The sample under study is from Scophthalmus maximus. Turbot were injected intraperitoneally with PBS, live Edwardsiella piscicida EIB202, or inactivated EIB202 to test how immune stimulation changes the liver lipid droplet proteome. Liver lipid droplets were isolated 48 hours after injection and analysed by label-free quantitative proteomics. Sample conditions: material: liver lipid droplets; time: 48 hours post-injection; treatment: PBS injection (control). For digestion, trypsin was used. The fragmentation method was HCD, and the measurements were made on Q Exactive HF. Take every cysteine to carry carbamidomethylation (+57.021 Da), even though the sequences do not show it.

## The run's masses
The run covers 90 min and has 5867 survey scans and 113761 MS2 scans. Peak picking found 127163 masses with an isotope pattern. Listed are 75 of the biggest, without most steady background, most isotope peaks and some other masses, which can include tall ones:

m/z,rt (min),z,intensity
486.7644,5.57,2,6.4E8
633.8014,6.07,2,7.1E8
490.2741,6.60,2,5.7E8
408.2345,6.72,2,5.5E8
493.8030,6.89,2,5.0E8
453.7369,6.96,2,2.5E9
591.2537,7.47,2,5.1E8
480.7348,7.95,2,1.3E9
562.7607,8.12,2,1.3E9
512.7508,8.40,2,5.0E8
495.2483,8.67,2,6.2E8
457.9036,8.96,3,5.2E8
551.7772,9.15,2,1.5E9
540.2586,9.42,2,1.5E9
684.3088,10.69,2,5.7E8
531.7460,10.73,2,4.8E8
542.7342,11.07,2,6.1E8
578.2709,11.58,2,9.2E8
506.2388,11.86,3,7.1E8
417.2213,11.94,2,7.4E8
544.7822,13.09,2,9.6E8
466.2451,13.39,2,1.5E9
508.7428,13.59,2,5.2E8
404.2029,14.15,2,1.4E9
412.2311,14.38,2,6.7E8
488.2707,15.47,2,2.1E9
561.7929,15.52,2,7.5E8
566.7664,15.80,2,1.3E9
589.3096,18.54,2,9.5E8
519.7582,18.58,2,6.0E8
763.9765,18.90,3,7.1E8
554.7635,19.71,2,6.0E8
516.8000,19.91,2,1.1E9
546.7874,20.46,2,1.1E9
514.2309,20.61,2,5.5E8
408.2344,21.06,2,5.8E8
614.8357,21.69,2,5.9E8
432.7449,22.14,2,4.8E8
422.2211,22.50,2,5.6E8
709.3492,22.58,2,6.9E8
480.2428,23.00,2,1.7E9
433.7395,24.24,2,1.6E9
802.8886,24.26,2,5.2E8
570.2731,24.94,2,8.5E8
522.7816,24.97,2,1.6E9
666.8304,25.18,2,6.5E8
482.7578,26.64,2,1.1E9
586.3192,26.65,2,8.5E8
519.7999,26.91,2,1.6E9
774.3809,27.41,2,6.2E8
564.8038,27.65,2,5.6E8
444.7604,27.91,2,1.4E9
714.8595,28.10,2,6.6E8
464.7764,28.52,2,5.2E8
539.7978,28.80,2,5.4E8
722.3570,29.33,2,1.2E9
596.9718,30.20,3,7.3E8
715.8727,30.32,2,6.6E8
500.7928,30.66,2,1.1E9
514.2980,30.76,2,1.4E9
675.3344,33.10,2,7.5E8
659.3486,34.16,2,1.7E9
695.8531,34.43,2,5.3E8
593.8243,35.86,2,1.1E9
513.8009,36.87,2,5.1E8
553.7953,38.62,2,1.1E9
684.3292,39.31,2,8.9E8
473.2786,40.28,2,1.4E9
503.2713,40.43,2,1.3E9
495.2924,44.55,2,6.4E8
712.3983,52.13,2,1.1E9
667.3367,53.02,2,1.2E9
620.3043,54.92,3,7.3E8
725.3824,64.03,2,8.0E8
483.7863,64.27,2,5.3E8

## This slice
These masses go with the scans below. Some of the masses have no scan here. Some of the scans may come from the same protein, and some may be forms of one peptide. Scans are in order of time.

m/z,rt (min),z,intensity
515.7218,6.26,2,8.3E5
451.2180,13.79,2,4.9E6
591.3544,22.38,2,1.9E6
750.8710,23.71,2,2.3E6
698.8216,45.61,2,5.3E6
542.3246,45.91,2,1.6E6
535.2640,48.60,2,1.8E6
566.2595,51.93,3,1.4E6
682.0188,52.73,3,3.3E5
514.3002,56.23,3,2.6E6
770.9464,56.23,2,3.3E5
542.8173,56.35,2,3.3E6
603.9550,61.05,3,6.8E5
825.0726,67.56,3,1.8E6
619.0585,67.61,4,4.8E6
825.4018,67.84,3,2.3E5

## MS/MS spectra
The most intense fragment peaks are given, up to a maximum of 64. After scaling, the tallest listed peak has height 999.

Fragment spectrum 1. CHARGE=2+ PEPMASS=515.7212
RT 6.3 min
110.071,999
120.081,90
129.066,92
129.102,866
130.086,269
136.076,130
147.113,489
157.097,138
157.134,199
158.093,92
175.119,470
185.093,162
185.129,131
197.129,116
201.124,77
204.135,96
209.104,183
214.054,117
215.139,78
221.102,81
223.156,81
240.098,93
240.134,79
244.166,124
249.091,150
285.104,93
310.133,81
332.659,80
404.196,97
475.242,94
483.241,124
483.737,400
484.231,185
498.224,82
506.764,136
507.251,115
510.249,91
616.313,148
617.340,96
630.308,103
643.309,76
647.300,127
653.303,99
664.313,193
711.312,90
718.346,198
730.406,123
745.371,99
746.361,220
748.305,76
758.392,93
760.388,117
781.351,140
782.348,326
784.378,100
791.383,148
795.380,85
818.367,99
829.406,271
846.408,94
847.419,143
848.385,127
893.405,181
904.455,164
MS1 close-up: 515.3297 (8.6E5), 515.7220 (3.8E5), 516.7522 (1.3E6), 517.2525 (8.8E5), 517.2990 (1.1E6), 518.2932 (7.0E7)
Fragment ions: {"129.102": "y1-H2O", "130.086": "y1-NH3", "147.113": "y1", "185.093": "b2-CH4SO", "204.135": "y2", "249.091": "b2", "711.312": "y6", "782.348": "y7"}
Candidate: TM(ox)AWM(ox)SSGK (0.60)

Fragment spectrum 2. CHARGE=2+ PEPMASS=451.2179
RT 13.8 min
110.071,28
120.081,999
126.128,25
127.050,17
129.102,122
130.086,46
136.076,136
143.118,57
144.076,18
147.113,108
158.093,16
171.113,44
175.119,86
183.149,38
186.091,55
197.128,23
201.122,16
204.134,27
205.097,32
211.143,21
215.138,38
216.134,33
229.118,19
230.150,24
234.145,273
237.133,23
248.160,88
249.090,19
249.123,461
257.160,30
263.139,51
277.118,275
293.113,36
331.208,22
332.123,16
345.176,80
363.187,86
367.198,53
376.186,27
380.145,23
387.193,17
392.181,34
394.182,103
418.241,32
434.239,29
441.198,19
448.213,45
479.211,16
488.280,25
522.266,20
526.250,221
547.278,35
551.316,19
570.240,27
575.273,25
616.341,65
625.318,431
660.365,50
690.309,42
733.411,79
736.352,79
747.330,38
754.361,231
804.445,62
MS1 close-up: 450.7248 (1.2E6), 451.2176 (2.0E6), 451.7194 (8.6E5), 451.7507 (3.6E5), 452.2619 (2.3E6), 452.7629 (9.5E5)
Fragment ions: {"120.081": "F immonium", "129.102": "y1-H2O", "130.086": "y1-NH3", "136.076": "Y immonium", "147.113": "y1", "201.122": "internal EV-CO", "216.134": "y2-H2O", "229.118": "internal EV", "234.145": "y2", "249.123": "a2", "263.139": "internal VY", "277.118": "b2", "293.113": "internal YE", "345.176": "y3-H2O", "363.187": "y3", "376.186": "b3", "380.145": "internal YES", "392.181": "internal EVY", "479.211": "internal VYES", "526.250": "y4", "625.318": "y5", "736.352": "y6-H2O", "754.361": "y6"}
Candidate: FEVYESK (0.99)

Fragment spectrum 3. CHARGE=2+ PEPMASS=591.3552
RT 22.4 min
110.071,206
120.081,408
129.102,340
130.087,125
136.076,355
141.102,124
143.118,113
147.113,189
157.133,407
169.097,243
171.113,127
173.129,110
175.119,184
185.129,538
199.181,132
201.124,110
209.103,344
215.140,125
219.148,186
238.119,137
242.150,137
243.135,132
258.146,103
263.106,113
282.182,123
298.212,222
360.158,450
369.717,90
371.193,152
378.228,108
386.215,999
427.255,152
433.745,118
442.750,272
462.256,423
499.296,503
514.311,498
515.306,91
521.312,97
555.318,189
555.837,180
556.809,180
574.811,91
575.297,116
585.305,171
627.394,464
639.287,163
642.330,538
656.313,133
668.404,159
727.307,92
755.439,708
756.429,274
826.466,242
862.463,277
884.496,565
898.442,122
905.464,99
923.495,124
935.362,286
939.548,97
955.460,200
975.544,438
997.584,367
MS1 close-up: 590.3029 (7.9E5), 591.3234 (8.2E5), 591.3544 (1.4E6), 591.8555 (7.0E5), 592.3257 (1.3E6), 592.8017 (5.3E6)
Fragment ions: {"157.133": "a2", "175.119": "y1", "185.129": "b2", "215.140": "internal LE-CO", "242.150": "internal QL", "243.135": "internal LE", "298.212": "b3", "369.717": "y7-NH3++", "371.193": "internal LEQ", "378.228": "y7++", "386.215": "y4", "427.255": "b4", "433.745": "y8-H2O++", "442.750": "y8++", "499.296": "y9++", "514.311": "y5", "555.318": "b5", "555.837": "y10++", "627.394": "y6", "668.404": "b6", "884.496": "y8", "997.584": "y9"}
Candidate: ALLEQLKPGGR (0.99)

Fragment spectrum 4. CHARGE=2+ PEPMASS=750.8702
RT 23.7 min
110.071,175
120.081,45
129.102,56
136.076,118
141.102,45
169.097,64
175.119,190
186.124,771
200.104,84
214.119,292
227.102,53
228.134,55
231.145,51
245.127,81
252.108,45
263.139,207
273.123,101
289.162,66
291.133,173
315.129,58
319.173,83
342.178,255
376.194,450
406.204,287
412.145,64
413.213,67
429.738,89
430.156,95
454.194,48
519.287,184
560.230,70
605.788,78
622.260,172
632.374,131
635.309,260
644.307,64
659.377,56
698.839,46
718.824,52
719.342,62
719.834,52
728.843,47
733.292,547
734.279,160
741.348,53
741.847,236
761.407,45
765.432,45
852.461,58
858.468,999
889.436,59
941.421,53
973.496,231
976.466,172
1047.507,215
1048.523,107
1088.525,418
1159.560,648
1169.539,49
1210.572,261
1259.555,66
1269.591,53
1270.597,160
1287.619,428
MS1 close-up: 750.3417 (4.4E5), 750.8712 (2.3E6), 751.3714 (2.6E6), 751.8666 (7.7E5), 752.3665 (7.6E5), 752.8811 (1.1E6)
Fragment ions: {"175.119": "y1", "186.124": "a2", "200.104": "internal QA", "214.119": "b2", "227.102": "internal PE", "228.134": "internal VQ", "315.129": "internal QAD", "319.173": "y3", "342.178": "b3", "406.204": "y4", "413.213": "b4", "429.738": "y8++", "430.156": "internal QADD", "519.287": "y5", "632.374": "y6", "635.309": "y12-H2O++", "644.307": "y12++", "761.407": "y7", "858.468": "y8", "973.496": "y9", "1088.525": "y10", "1159.560": "y11", "1269.591": "b12", "1270.597": "y12-NH3", "1287.619": "y12"}
Candidate: NVQADDPELLSSGR (0.99)

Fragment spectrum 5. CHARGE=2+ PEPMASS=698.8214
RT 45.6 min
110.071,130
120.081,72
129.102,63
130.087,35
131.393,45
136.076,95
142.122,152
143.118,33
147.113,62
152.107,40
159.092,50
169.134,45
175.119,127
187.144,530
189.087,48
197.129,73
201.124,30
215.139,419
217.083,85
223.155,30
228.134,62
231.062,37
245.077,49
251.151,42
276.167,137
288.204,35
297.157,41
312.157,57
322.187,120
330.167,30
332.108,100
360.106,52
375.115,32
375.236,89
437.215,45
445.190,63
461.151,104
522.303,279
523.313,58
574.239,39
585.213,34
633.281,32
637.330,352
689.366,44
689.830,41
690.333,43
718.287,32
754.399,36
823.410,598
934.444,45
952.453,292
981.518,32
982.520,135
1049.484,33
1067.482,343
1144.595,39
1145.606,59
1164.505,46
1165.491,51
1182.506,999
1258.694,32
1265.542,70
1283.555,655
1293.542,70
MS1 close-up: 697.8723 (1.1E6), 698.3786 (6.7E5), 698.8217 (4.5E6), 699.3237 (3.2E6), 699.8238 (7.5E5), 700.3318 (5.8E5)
Fragment ions: -
Candidate: no reliable match

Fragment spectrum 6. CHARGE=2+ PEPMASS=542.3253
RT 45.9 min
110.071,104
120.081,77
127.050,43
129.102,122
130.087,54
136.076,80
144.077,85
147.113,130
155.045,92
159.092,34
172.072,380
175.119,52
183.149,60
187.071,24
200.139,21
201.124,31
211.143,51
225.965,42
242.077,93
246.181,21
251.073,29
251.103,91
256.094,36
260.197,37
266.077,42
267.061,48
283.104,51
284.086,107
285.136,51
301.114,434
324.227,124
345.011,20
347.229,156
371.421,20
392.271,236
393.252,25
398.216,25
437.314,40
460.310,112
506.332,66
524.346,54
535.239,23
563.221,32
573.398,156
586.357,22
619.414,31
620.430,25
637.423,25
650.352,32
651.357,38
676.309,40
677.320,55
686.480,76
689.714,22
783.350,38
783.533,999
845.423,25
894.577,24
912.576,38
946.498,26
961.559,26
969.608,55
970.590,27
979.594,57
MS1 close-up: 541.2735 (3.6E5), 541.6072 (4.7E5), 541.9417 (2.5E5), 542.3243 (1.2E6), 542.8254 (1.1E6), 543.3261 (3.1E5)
Fragment ions: {"129.102": "y1-H2O", "130.087": "y1-NH3", "144.077": "a2", "147.113": "y1", "155.045": "b2-NH3", "172.072": "b2", "183.149": "internal PI-CO", "187.071": "internal GE", "201.124": "internal IS", "211.143": "internal PI", "260.197": "y2", "283.104": "b3-H2O", "284.086": "b3-NH3", "301.114": "b3", "324.227": "internal PIL", "347.229": "y3", "392.271": "y7++", "437.314": "internal PILI", "460.310": "y4", "524.346": "internal PILIS", "573.398": "y5", "686.480": "y6", "783.533": "y7", "912.576": "y8"}
Candidate: NGEPILISLK (0.99)
Apparently also in the isolation window: DYFHLPAQAM(ox)VSVK/3 at m/z 541.27, with y2 246.181, b4 563.221, y6 650.352, b5 676.309, y9 946.498

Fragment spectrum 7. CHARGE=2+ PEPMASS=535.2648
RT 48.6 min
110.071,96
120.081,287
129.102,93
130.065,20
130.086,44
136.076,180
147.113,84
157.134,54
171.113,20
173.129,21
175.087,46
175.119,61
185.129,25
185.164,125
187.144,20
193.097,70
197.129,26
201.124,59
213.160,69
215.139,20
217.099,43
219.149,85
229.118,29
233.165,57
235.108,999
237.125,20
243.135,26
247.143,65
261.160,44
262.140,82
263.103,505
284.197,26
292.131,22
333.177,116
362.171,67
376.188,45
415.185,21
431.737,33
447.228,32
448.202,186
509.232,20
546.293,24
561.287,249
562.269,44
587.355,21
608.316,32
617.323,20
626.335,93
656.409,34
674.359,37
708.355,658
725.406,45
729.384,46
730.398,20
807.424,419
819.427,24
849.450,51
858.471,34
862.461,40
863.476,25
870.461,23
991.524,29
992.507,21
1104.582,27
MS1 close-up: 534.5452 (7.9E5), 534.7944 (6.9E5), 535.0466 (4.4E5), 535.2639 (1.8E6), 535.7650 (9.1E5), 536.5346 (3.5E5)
Fragment ions: {"120.081": "F immonium", "129.102": "y1-H2O", "130.086": "y1-NH3", "147.113": "y1", "201.124": "internal ID-CO", "219.149": "internal FV-CO", "229.118": "internal ID", "233.165": "internal FI-CO", "235.108": "a2", "247.143": "internal FV", "261.160": "internal FI", "262.140": "y2", "263.103": "b2", "333.177": "y3", "362.171": "b3", "376.188": "internal FID", "415.185": "internal IDAD", "448.202": "y4", "561.287": "y5", "708.355": "y6", "807.424": "y7"}
Candidate: DFVFIDADK (0.99)

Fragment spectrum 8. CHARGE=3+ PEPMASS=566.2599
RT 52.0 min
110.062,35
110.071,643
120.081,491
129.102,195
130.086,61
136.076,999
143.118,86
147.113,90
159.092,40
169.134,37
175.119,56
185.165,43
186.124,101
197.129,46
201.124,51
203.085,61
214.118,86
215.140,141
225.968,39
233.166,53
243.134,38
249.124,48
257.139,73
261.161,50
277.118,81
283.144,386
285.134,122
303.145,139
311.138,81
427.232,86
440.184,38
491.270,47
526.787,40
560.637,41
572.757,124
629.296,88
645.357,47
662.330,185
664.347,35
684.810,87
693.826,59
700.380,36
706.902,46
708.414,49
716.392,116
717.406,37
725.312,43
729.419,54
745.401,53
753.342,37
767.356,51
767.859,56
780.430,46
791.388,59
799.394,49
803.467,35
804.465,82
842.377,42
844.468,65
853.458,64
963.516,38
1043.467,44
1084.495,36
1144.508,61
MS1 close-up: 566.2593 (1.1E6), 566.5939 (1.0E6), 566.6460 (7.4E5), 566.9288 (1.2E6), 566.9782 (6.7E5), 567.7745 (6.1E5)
Fragment ions: {"110.071": "H immonium", "120.081": "F immonium", "136.076": "Y immonium", "197.129": "internal IT-H2O", "215.140": "internal IT", "243.134": "internal EI", "249.124": "internal FE-CO", "277.118": "internal FE", "283.144": "y4++", "285.134": "y2-H2O", "303.145": "y2", "311.138": "b2", "440.184": "b3", "572.757": "y9++", "629.296": "y10++", "662.330": "y5", "684.810": "y11-H2O++", "693.826": "y11++", "767.356": "y12++", "767.859": "y12++ 13C", "799.394": "y6", "1043.467": "y8", "1144.508": "y9"}
Candidate: YFEITDEHPYVHF (0.99)

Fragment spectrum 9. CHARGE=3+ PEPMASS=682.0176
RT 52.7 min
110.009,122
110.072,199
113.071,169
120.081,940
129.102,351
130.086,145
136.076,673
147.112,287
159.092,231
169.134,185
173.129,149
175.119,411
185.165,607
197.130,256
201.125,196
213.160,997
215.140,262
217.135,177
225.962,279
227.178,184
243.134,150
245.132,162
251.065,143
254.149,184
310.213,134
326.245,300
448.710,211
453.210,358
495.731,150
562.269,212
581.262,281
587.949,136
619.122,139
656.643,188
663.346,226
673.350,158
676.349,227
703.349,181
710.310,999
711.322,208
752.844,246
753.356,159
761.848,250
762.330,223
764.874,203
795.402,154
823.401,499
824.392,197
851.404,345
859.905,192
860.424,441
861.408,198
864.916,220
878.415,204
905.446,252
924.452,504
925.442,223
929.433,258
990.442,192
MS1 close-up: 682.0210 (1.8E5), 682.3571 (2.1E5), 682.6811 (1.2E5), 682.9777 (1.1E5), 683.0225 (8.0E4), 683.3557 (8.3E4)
Fragment ions: {"136.076": "Y immonium", "169.134": "internal PV-CO", "175.119": "y1", "185.165": "a2", "197.130": "internal PV", "213.160": "b2", "215.140": "internal TL", "243.134": "internal LE", "254.149": "internal PVG", "310.213": "internal VLP", "326.245": "b3", "453.210": "y3", "581.262": "y4", "676.349": "precursor-NH3+++", "710.310": "y5", "752.844": "y14-H2O++", "761.848": "y14++", "823.401": "y6", "851.404": "y16-NH3++", "859.905": "y16++", "924.452": "y7"}
Candidate: LVLPVGPDGGSQTLEQYDR (0.99)

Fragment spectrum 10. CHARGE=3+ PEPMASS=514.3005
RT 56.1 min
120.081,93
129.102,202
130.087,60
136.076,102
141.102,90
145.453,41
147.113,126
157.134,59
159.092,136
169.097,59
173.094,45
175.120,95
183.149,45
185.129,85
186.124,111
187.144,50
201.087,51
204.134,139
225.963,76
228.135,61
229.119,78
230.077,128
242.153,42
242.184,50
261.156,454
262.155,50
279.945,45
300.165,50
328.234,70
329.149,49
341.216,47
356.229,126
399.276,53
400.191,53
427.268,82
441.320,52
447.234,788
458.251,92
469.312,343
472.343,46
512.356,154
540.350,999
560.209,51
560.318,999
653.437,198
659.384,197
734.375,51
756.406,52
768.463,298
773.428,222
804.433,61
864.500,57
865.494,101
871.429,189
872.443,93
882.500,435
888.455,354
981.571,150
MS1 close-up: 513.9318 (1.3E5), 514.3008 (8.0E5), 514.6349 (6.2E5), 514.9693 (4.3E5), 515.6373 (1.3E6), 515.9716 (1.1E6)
Fragment ions: {"129.102": "y1-H2O", "130.087": "y1-NH3", "147.113": "y1", "157.134": "internal IA-CO", "159.092": "W immonium", "169.097": "b2-NH3", "185.129": "internal IA", "186.124": "b2", "204.134": "y2", "228.135": "internal GGI", "229.119": "internal ID", "230.077": "internal DN", "261.156": "y3", "328.234": "a4", "341.216": "internal GGII", "356.229": "b4", "441.320": "a5", "447.234": "y4", "469.312": "b5", "512.356": "a6", "540.350": "b6", "560.318": "y5", "653.437": "b7", "659.384": "y6", "756.406": "y7-NH3", "768.463": "b8", "773.428": "y7", "864.500": "b9-H2O", "871.429": "y8-NH3", "882.500": "b9", "888.455": "y8", "981.571": "b10"}
Candidate: KGGIIAIDNVLWGGK (0.99)

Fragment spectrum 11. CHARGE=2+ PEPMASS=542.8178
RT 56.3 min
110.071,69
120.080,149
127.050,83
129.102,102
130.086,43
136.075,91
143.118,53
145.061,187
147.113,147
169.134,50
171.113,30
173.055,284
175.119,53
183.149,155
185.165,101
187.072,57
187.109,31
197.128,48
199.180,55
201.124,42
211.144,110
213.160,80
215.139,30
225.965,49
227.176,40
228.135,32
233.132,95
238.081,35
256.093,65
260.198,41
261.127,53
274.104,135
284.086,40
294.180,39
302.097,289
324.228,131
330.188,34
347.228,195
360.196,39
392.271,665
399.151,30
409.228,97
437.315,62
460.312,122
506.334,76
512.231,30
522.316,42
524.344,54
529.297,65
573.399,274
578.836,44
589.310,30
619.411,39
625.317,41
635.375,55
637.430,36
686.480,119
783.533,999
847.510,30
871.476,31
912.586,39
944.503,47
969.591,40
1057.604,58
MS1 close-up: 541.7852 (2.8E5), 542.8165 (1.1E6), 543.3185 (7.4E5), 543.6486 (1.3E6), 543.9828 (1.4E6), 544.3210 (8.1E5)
Compared with scan 6, this peptide measures about 0.99 Da heavier. The peaks in common include that scan's y2, y3, y4, y5, y6, y7, y7++ and y8. Shifted by that mass: scan 6's b2 to 173.055, b3 to 302.097.
Fragment ions: {"129.102": "y1-H2O", "130.086": "y1-NH3", "145.061": "a2", "147.113": "y1", "173.055": "b2", "183.149": "internal PI-CO", "187.072": "internal GE", "199.180": "internal IL-CO", "201.124": "internal IS", "211.144": "internal PI", "227.176": "internal IL", "260.198": "y2", "274.104": "a3", "284.086": "b3-H2O", "302.097": "b3", "324.228": "internal PIL", "347.228": "y3", "392.271": "y7++", "399.151": "b4", "437.315": "internal PILI", "460.312": "y4", "512.231": "b5", "524.344": "internal PILIS", "573.399": "y5", "625.317": "b6", "637.430": "internal PILISL", "686.480": "y6", "783.533": "y7", "912.586": "y8", "969.591": "y9"}
Candidate: N(deam)GEPILISLK (0.99)

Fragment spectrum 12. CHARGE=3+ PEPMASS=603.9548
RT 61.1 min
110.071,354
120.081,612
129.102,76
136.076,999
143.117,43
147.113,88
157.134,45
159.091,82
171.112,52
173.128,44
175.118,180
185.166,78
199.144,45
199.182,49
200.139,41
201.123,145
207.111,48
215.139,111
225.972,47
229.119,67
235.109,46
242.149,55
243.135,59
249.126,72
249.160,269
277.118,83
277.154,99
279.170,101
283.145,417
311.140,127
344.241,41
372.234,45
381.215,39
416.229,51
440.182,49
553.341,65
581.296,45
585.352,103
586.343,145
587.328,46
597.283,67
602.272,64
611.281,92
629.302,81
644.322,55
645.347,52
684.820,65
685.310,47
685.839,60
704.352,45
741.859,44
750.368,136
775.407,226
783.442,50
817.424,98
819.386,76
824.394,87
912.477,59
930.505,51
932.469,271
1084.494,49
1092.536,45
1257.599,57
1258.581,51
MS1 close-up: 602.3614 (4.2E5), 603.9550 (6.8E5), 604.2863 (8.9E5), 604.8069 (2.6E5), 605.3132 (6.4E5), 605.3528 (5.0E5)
Compared with scan 8, this peptide measures about 113.08 Da heavier. The peaks in common include that scan's b2 and b3. Shifted by that mass, divided by the ion's charge: scan 8's y2 to 416.229 (y3 here), y5 to 775.407 (y6 here), y6 to 912.477 (y7 here), y9 to 1257.599 (y10 here), y9++ to 629.302 (y10++ here).
Fragment ions: {"110.071": "H immonium", "120.081": "F immonium", "136.076": "Y immonium", "215.139": "internal IT", "243.135": "internal EI", "277.118": "internal FE", "279.170": "y2", "283.145": "a2", "311.140": "b2", "416.229": "y3", "440.182": "b3", "629.302": "y10++", "644.322": "internal PYVHF", "685.839": "y11++", "750.368": "y12++", "775.407": "y6", "912.477": "y7", "1257.599": "y10"}
Candidate: YFEITDEHPYVHFL (0.99)

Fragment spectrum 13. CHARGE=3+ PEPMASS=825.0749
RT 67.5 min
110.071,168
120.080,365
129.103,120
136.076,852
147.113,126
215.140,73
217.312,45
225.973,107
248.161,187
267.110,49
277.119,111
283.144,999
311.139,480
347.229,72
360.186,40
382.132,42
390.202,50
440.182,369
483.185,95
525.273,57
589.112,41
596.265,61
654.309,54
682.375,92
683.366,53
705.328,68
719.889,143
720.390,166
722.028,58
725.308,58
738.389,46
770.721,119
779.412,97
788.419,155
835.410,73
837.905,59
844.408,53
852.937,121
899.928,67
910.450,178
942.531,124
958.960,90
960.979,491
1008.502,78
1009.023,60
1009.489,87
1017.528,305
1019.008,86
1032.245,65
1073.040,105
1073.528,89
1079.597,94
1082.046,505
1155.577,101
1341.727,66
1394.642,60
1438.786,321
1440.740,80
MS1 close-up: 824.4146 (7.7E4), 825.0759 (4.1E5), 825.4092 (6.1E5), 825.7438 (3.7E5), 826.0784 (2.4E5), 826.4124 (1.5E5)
Compared with scan 12, this peptide measures about 663.36 Da heavier. Shared peaks include that scan's b2 and b3. Moved by the same mass, divided by the ion's charge: scan 12's y2 to 942.531 (y8 here), y3 to 1079.597 (y9 here), y6 to 1438.786 (y12 here), y10++ to 960.979 (y16++ here), y11++ to 1017.528 (y17++ here).
Fragment ions: {"110.071": "H immonium", "120.080": "F immonium", "129.103": "y1-H2O", "136.076": "Y immonium", "147.113": "y1", "215.140": "internal IT", "248.161": "y2", "267.110": "internal EH", "277.119": "internal FE", "283.144": "a2", "311.139": "b2", "347.229": "y3", "390.202": "internal FEI", "440.182": "b3", "483.185": "internal TDEH", "654.309": "b5", "682.375": "y6", "719.889": "y12++", "720.390": "y12++ 13C", "770.721": "y19+++", "779.412": "y13-H2O++", "788.419": "y13++", "852.937": "y14++", "910.450": "y15++", "942.531": "y8", "960.979": "y16++", "1008.502": "y17-H2O++", "1009.023": "y17-NH3++", "1017.528": "y17++", "1073.040": "y18-H2O++", "1073.528": "y18-NH3++", "1079.597": "y9", "1082.046": "y18++", "1155.577": "y19++", "1341.727": "y11", "1394.642": "b11", "1438.786": "y12"}
Candidate: YFEITDEHPYVHFLSTFVTK (0.99)

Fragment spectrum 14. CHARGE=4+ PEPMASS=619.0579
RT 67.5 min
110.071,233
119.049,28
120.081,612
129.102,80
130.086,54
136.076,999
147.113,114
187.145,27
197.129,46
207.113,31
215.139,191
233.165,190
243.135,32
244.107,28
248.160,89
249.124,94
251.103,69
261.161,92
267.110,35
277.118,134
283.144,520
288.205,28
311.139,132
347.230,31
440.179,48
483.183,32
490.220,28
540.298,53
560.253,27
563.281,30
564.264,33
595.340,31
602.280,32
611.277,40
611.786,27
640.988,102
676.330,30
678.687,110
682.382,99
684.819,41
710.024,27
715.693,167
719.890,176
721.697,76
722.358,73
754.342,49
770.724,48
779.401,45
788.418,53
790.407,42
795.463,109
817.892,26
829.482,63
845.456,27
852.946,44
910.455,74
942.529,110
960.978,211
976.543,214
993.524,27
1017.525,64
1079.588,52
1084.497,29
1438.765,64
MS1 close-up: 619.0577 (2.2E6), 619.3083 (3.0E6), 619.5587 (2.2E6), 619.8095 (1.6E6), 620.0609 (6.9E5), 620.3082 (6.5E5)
The same neutral mass as scan 13, in a different charge state and at about the same time. The peaks in common include scan 13's y12, y12++, y13++, y14++, y15++, y16++, y17++ and y19+++.
Fragment ions: {"110.071": "H immonium", "120.081": "F immonium", "129.102": "y1-H2O", "130.086": "y1-NH3", "136.076": "Y immonium", "147.113": "y1", "187.145": "internal IT-CO", "197.129": "internal IT-H2O", "215.139": "internal IT", "233.165": "internal FL-CO", "243.135": "internal EI", "248.160": "y2", "249.124": "internal TF", "261.161": "internal FL", "267.110": "internal EH", "277.118": "internal FE", "283.144": "a2", "311.139": "b2", "347.230": "y3", "440.179": "b3", "483.183": "internal TDEH", "540.298": "y9++", "560.253": "b13+++", "595.340": "y5", "640.988": "y16+++", "678.687": "y17+++", "682.382": "y6", "719.890": "y12++", "721.697": "y18+++", "770.724": "y19+++", "788.418": "y13++", "795.463": "y7", "852.946": "y14++", "910.455": "y15++", "942.529": "y8", "960.978": "y16++", "1017.525": "y17++", "1079.588": "y9", "1438.765": "y12"}
Candidate: YFEITDEHPYVHFLSTFVTK (0.99)

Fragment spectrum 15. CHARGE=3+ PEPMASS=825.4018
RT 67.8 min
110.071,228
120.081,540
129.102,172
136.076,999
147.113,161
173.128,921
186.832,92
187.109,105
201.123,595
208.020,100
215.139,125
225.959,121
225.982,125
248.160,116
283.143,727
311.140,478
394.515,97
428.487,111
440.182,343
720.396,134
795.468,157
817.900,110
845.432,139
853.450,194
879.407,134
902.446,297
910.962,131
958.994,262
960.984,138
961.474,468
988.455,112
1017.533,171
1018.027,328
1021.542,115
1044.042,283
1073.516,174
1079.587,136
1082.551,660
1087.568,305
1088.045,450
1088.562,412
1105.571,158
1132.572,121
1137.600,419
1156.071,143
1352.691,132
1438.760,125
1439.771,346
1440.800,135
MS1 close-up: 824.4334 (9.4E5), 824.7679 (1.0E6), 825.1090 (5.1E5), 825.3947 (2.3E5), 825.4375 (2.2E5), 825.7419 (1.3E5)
Fragment ions: {"110.071": "H immonium", "120.081": "F immonium", "129.102": "y1-H2O", "136.076": "Y immonium", "147.113": "y1", "248.160": "y2", "283.143": "a2", "311.140": "b2", "440.182": "b3", "795.468": "y7", "960.984": "y16++", "1017.533": "y17++", "1018.027": "y17++ 13C", "1073.516": "y18-NH3++", "1079.587": "y9", "1438.760": "y12", "1439.771": "y12 13C"}
Candidate: YFEITDEHPYVHFLSTFVTK at M+1 (0.85)

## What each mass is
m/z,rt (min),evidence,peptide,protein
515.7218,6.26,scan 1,TM(ox)AWM(ox)SSGK (uncertain),"Protein-L-isoaspartate(D-aspartate) O-methyltransferase (A0A6A4TNL1), if the peptide is right"
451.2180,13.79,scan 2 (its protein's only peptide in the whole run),FEVYESK,dhfr (rests on one peptide)
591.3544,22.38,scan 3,ALLEQLKPGGR,Protein-L-isoaspartate(D-aspartate) O-methyltransferase (A0A6A4TNL1)
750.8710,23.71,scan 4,NVQADDPELLSSGR,Protein-L-isoaspartate(D-aspartate) O-methyltransferase (A0A6A4TNL1)
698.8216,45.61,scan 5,unknown,-
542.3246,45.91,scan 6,NGEPILISLK,Protein phosphatase Slingshot homolog 1 (A0A2U9BU67)
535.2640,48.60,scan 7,DFVFIDADK,Catechol-O-methyltransferase domain-containing protein 1 isoform 2 (A0A2U9CMN8)
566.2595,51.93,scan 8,YFEITDEHPYVHF,Protein phosphatase Slingshot homolog 1 (A0A2U9BU67)
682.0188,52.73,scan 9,LVLPVGPDGGSQTLEQYDR,Protein-L-isoaspartate(D-aspartate) O-methyltransferase (A0A6A4TNL1)
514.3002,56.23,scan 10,KGGIIAIDNVLWGGK,Catechol-O-methyltransferase domain-containing protein 1 isoform 2 (A0A2U9CMN8)
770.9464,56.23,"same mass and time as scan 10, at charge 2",KGGIIAIDNVLWGGK,Catechol-O-methyltransferase domain-containing protein 1 isoform 2 (A0A2U9CMN8)
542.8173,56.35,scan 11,N(deam)GEPILISLK,Protein phosphatase Slingshot homolog 1 (A0A2U9BU67)
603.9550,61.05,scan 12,YFEITDEHPYVHFL,Protein phosphatase Slingshot homolog 1 (A0A2U9BU67)
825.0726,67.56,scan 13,YFEITDEHPYVHFLSTFVTK,Protein phosphatase Slingshot homolog 1 (A0A2U9BU67)
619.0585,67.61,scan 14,YFEITDEHPYVHFLSTFVTK,Protein phosphatase Slingshot homolog 1 (A0A2U9BU67)
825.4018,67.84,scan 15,YFEITDEHPYVHFLSTFVTK at M+1,Protein phosphatase Slingshot homolog 1 (A0A2U9BU67)

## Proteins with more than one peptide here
- Scans 3, 4 and 9: 3 peptides of Protein-L-isoaspartate(D-aspartate) O-methyltransferase (F2P81_003509, A0A6A4TNL1). These scans cover residues 200-213 and 246-275 of its 859 residues. Scan 1 may belong here too.
- Scans 6, 8, 11, 12, 13, 14 and 15: 4 peptides of Protein phosphatase Slingshot homolog 1 (SMAX5B_016529, A0A2U9BU67). These scans cover residues 2072-2091 and 2162-2171 of its 2253 residues.
- Scans 7 and 10: 2 peptides of Catechol-O-methyltransferase domain-containing protein 1 isoform 2 (SMAX5B_017340, A0A2U9CMN8). These scans cover residues 190-198 and 214-228 of its 272 residues.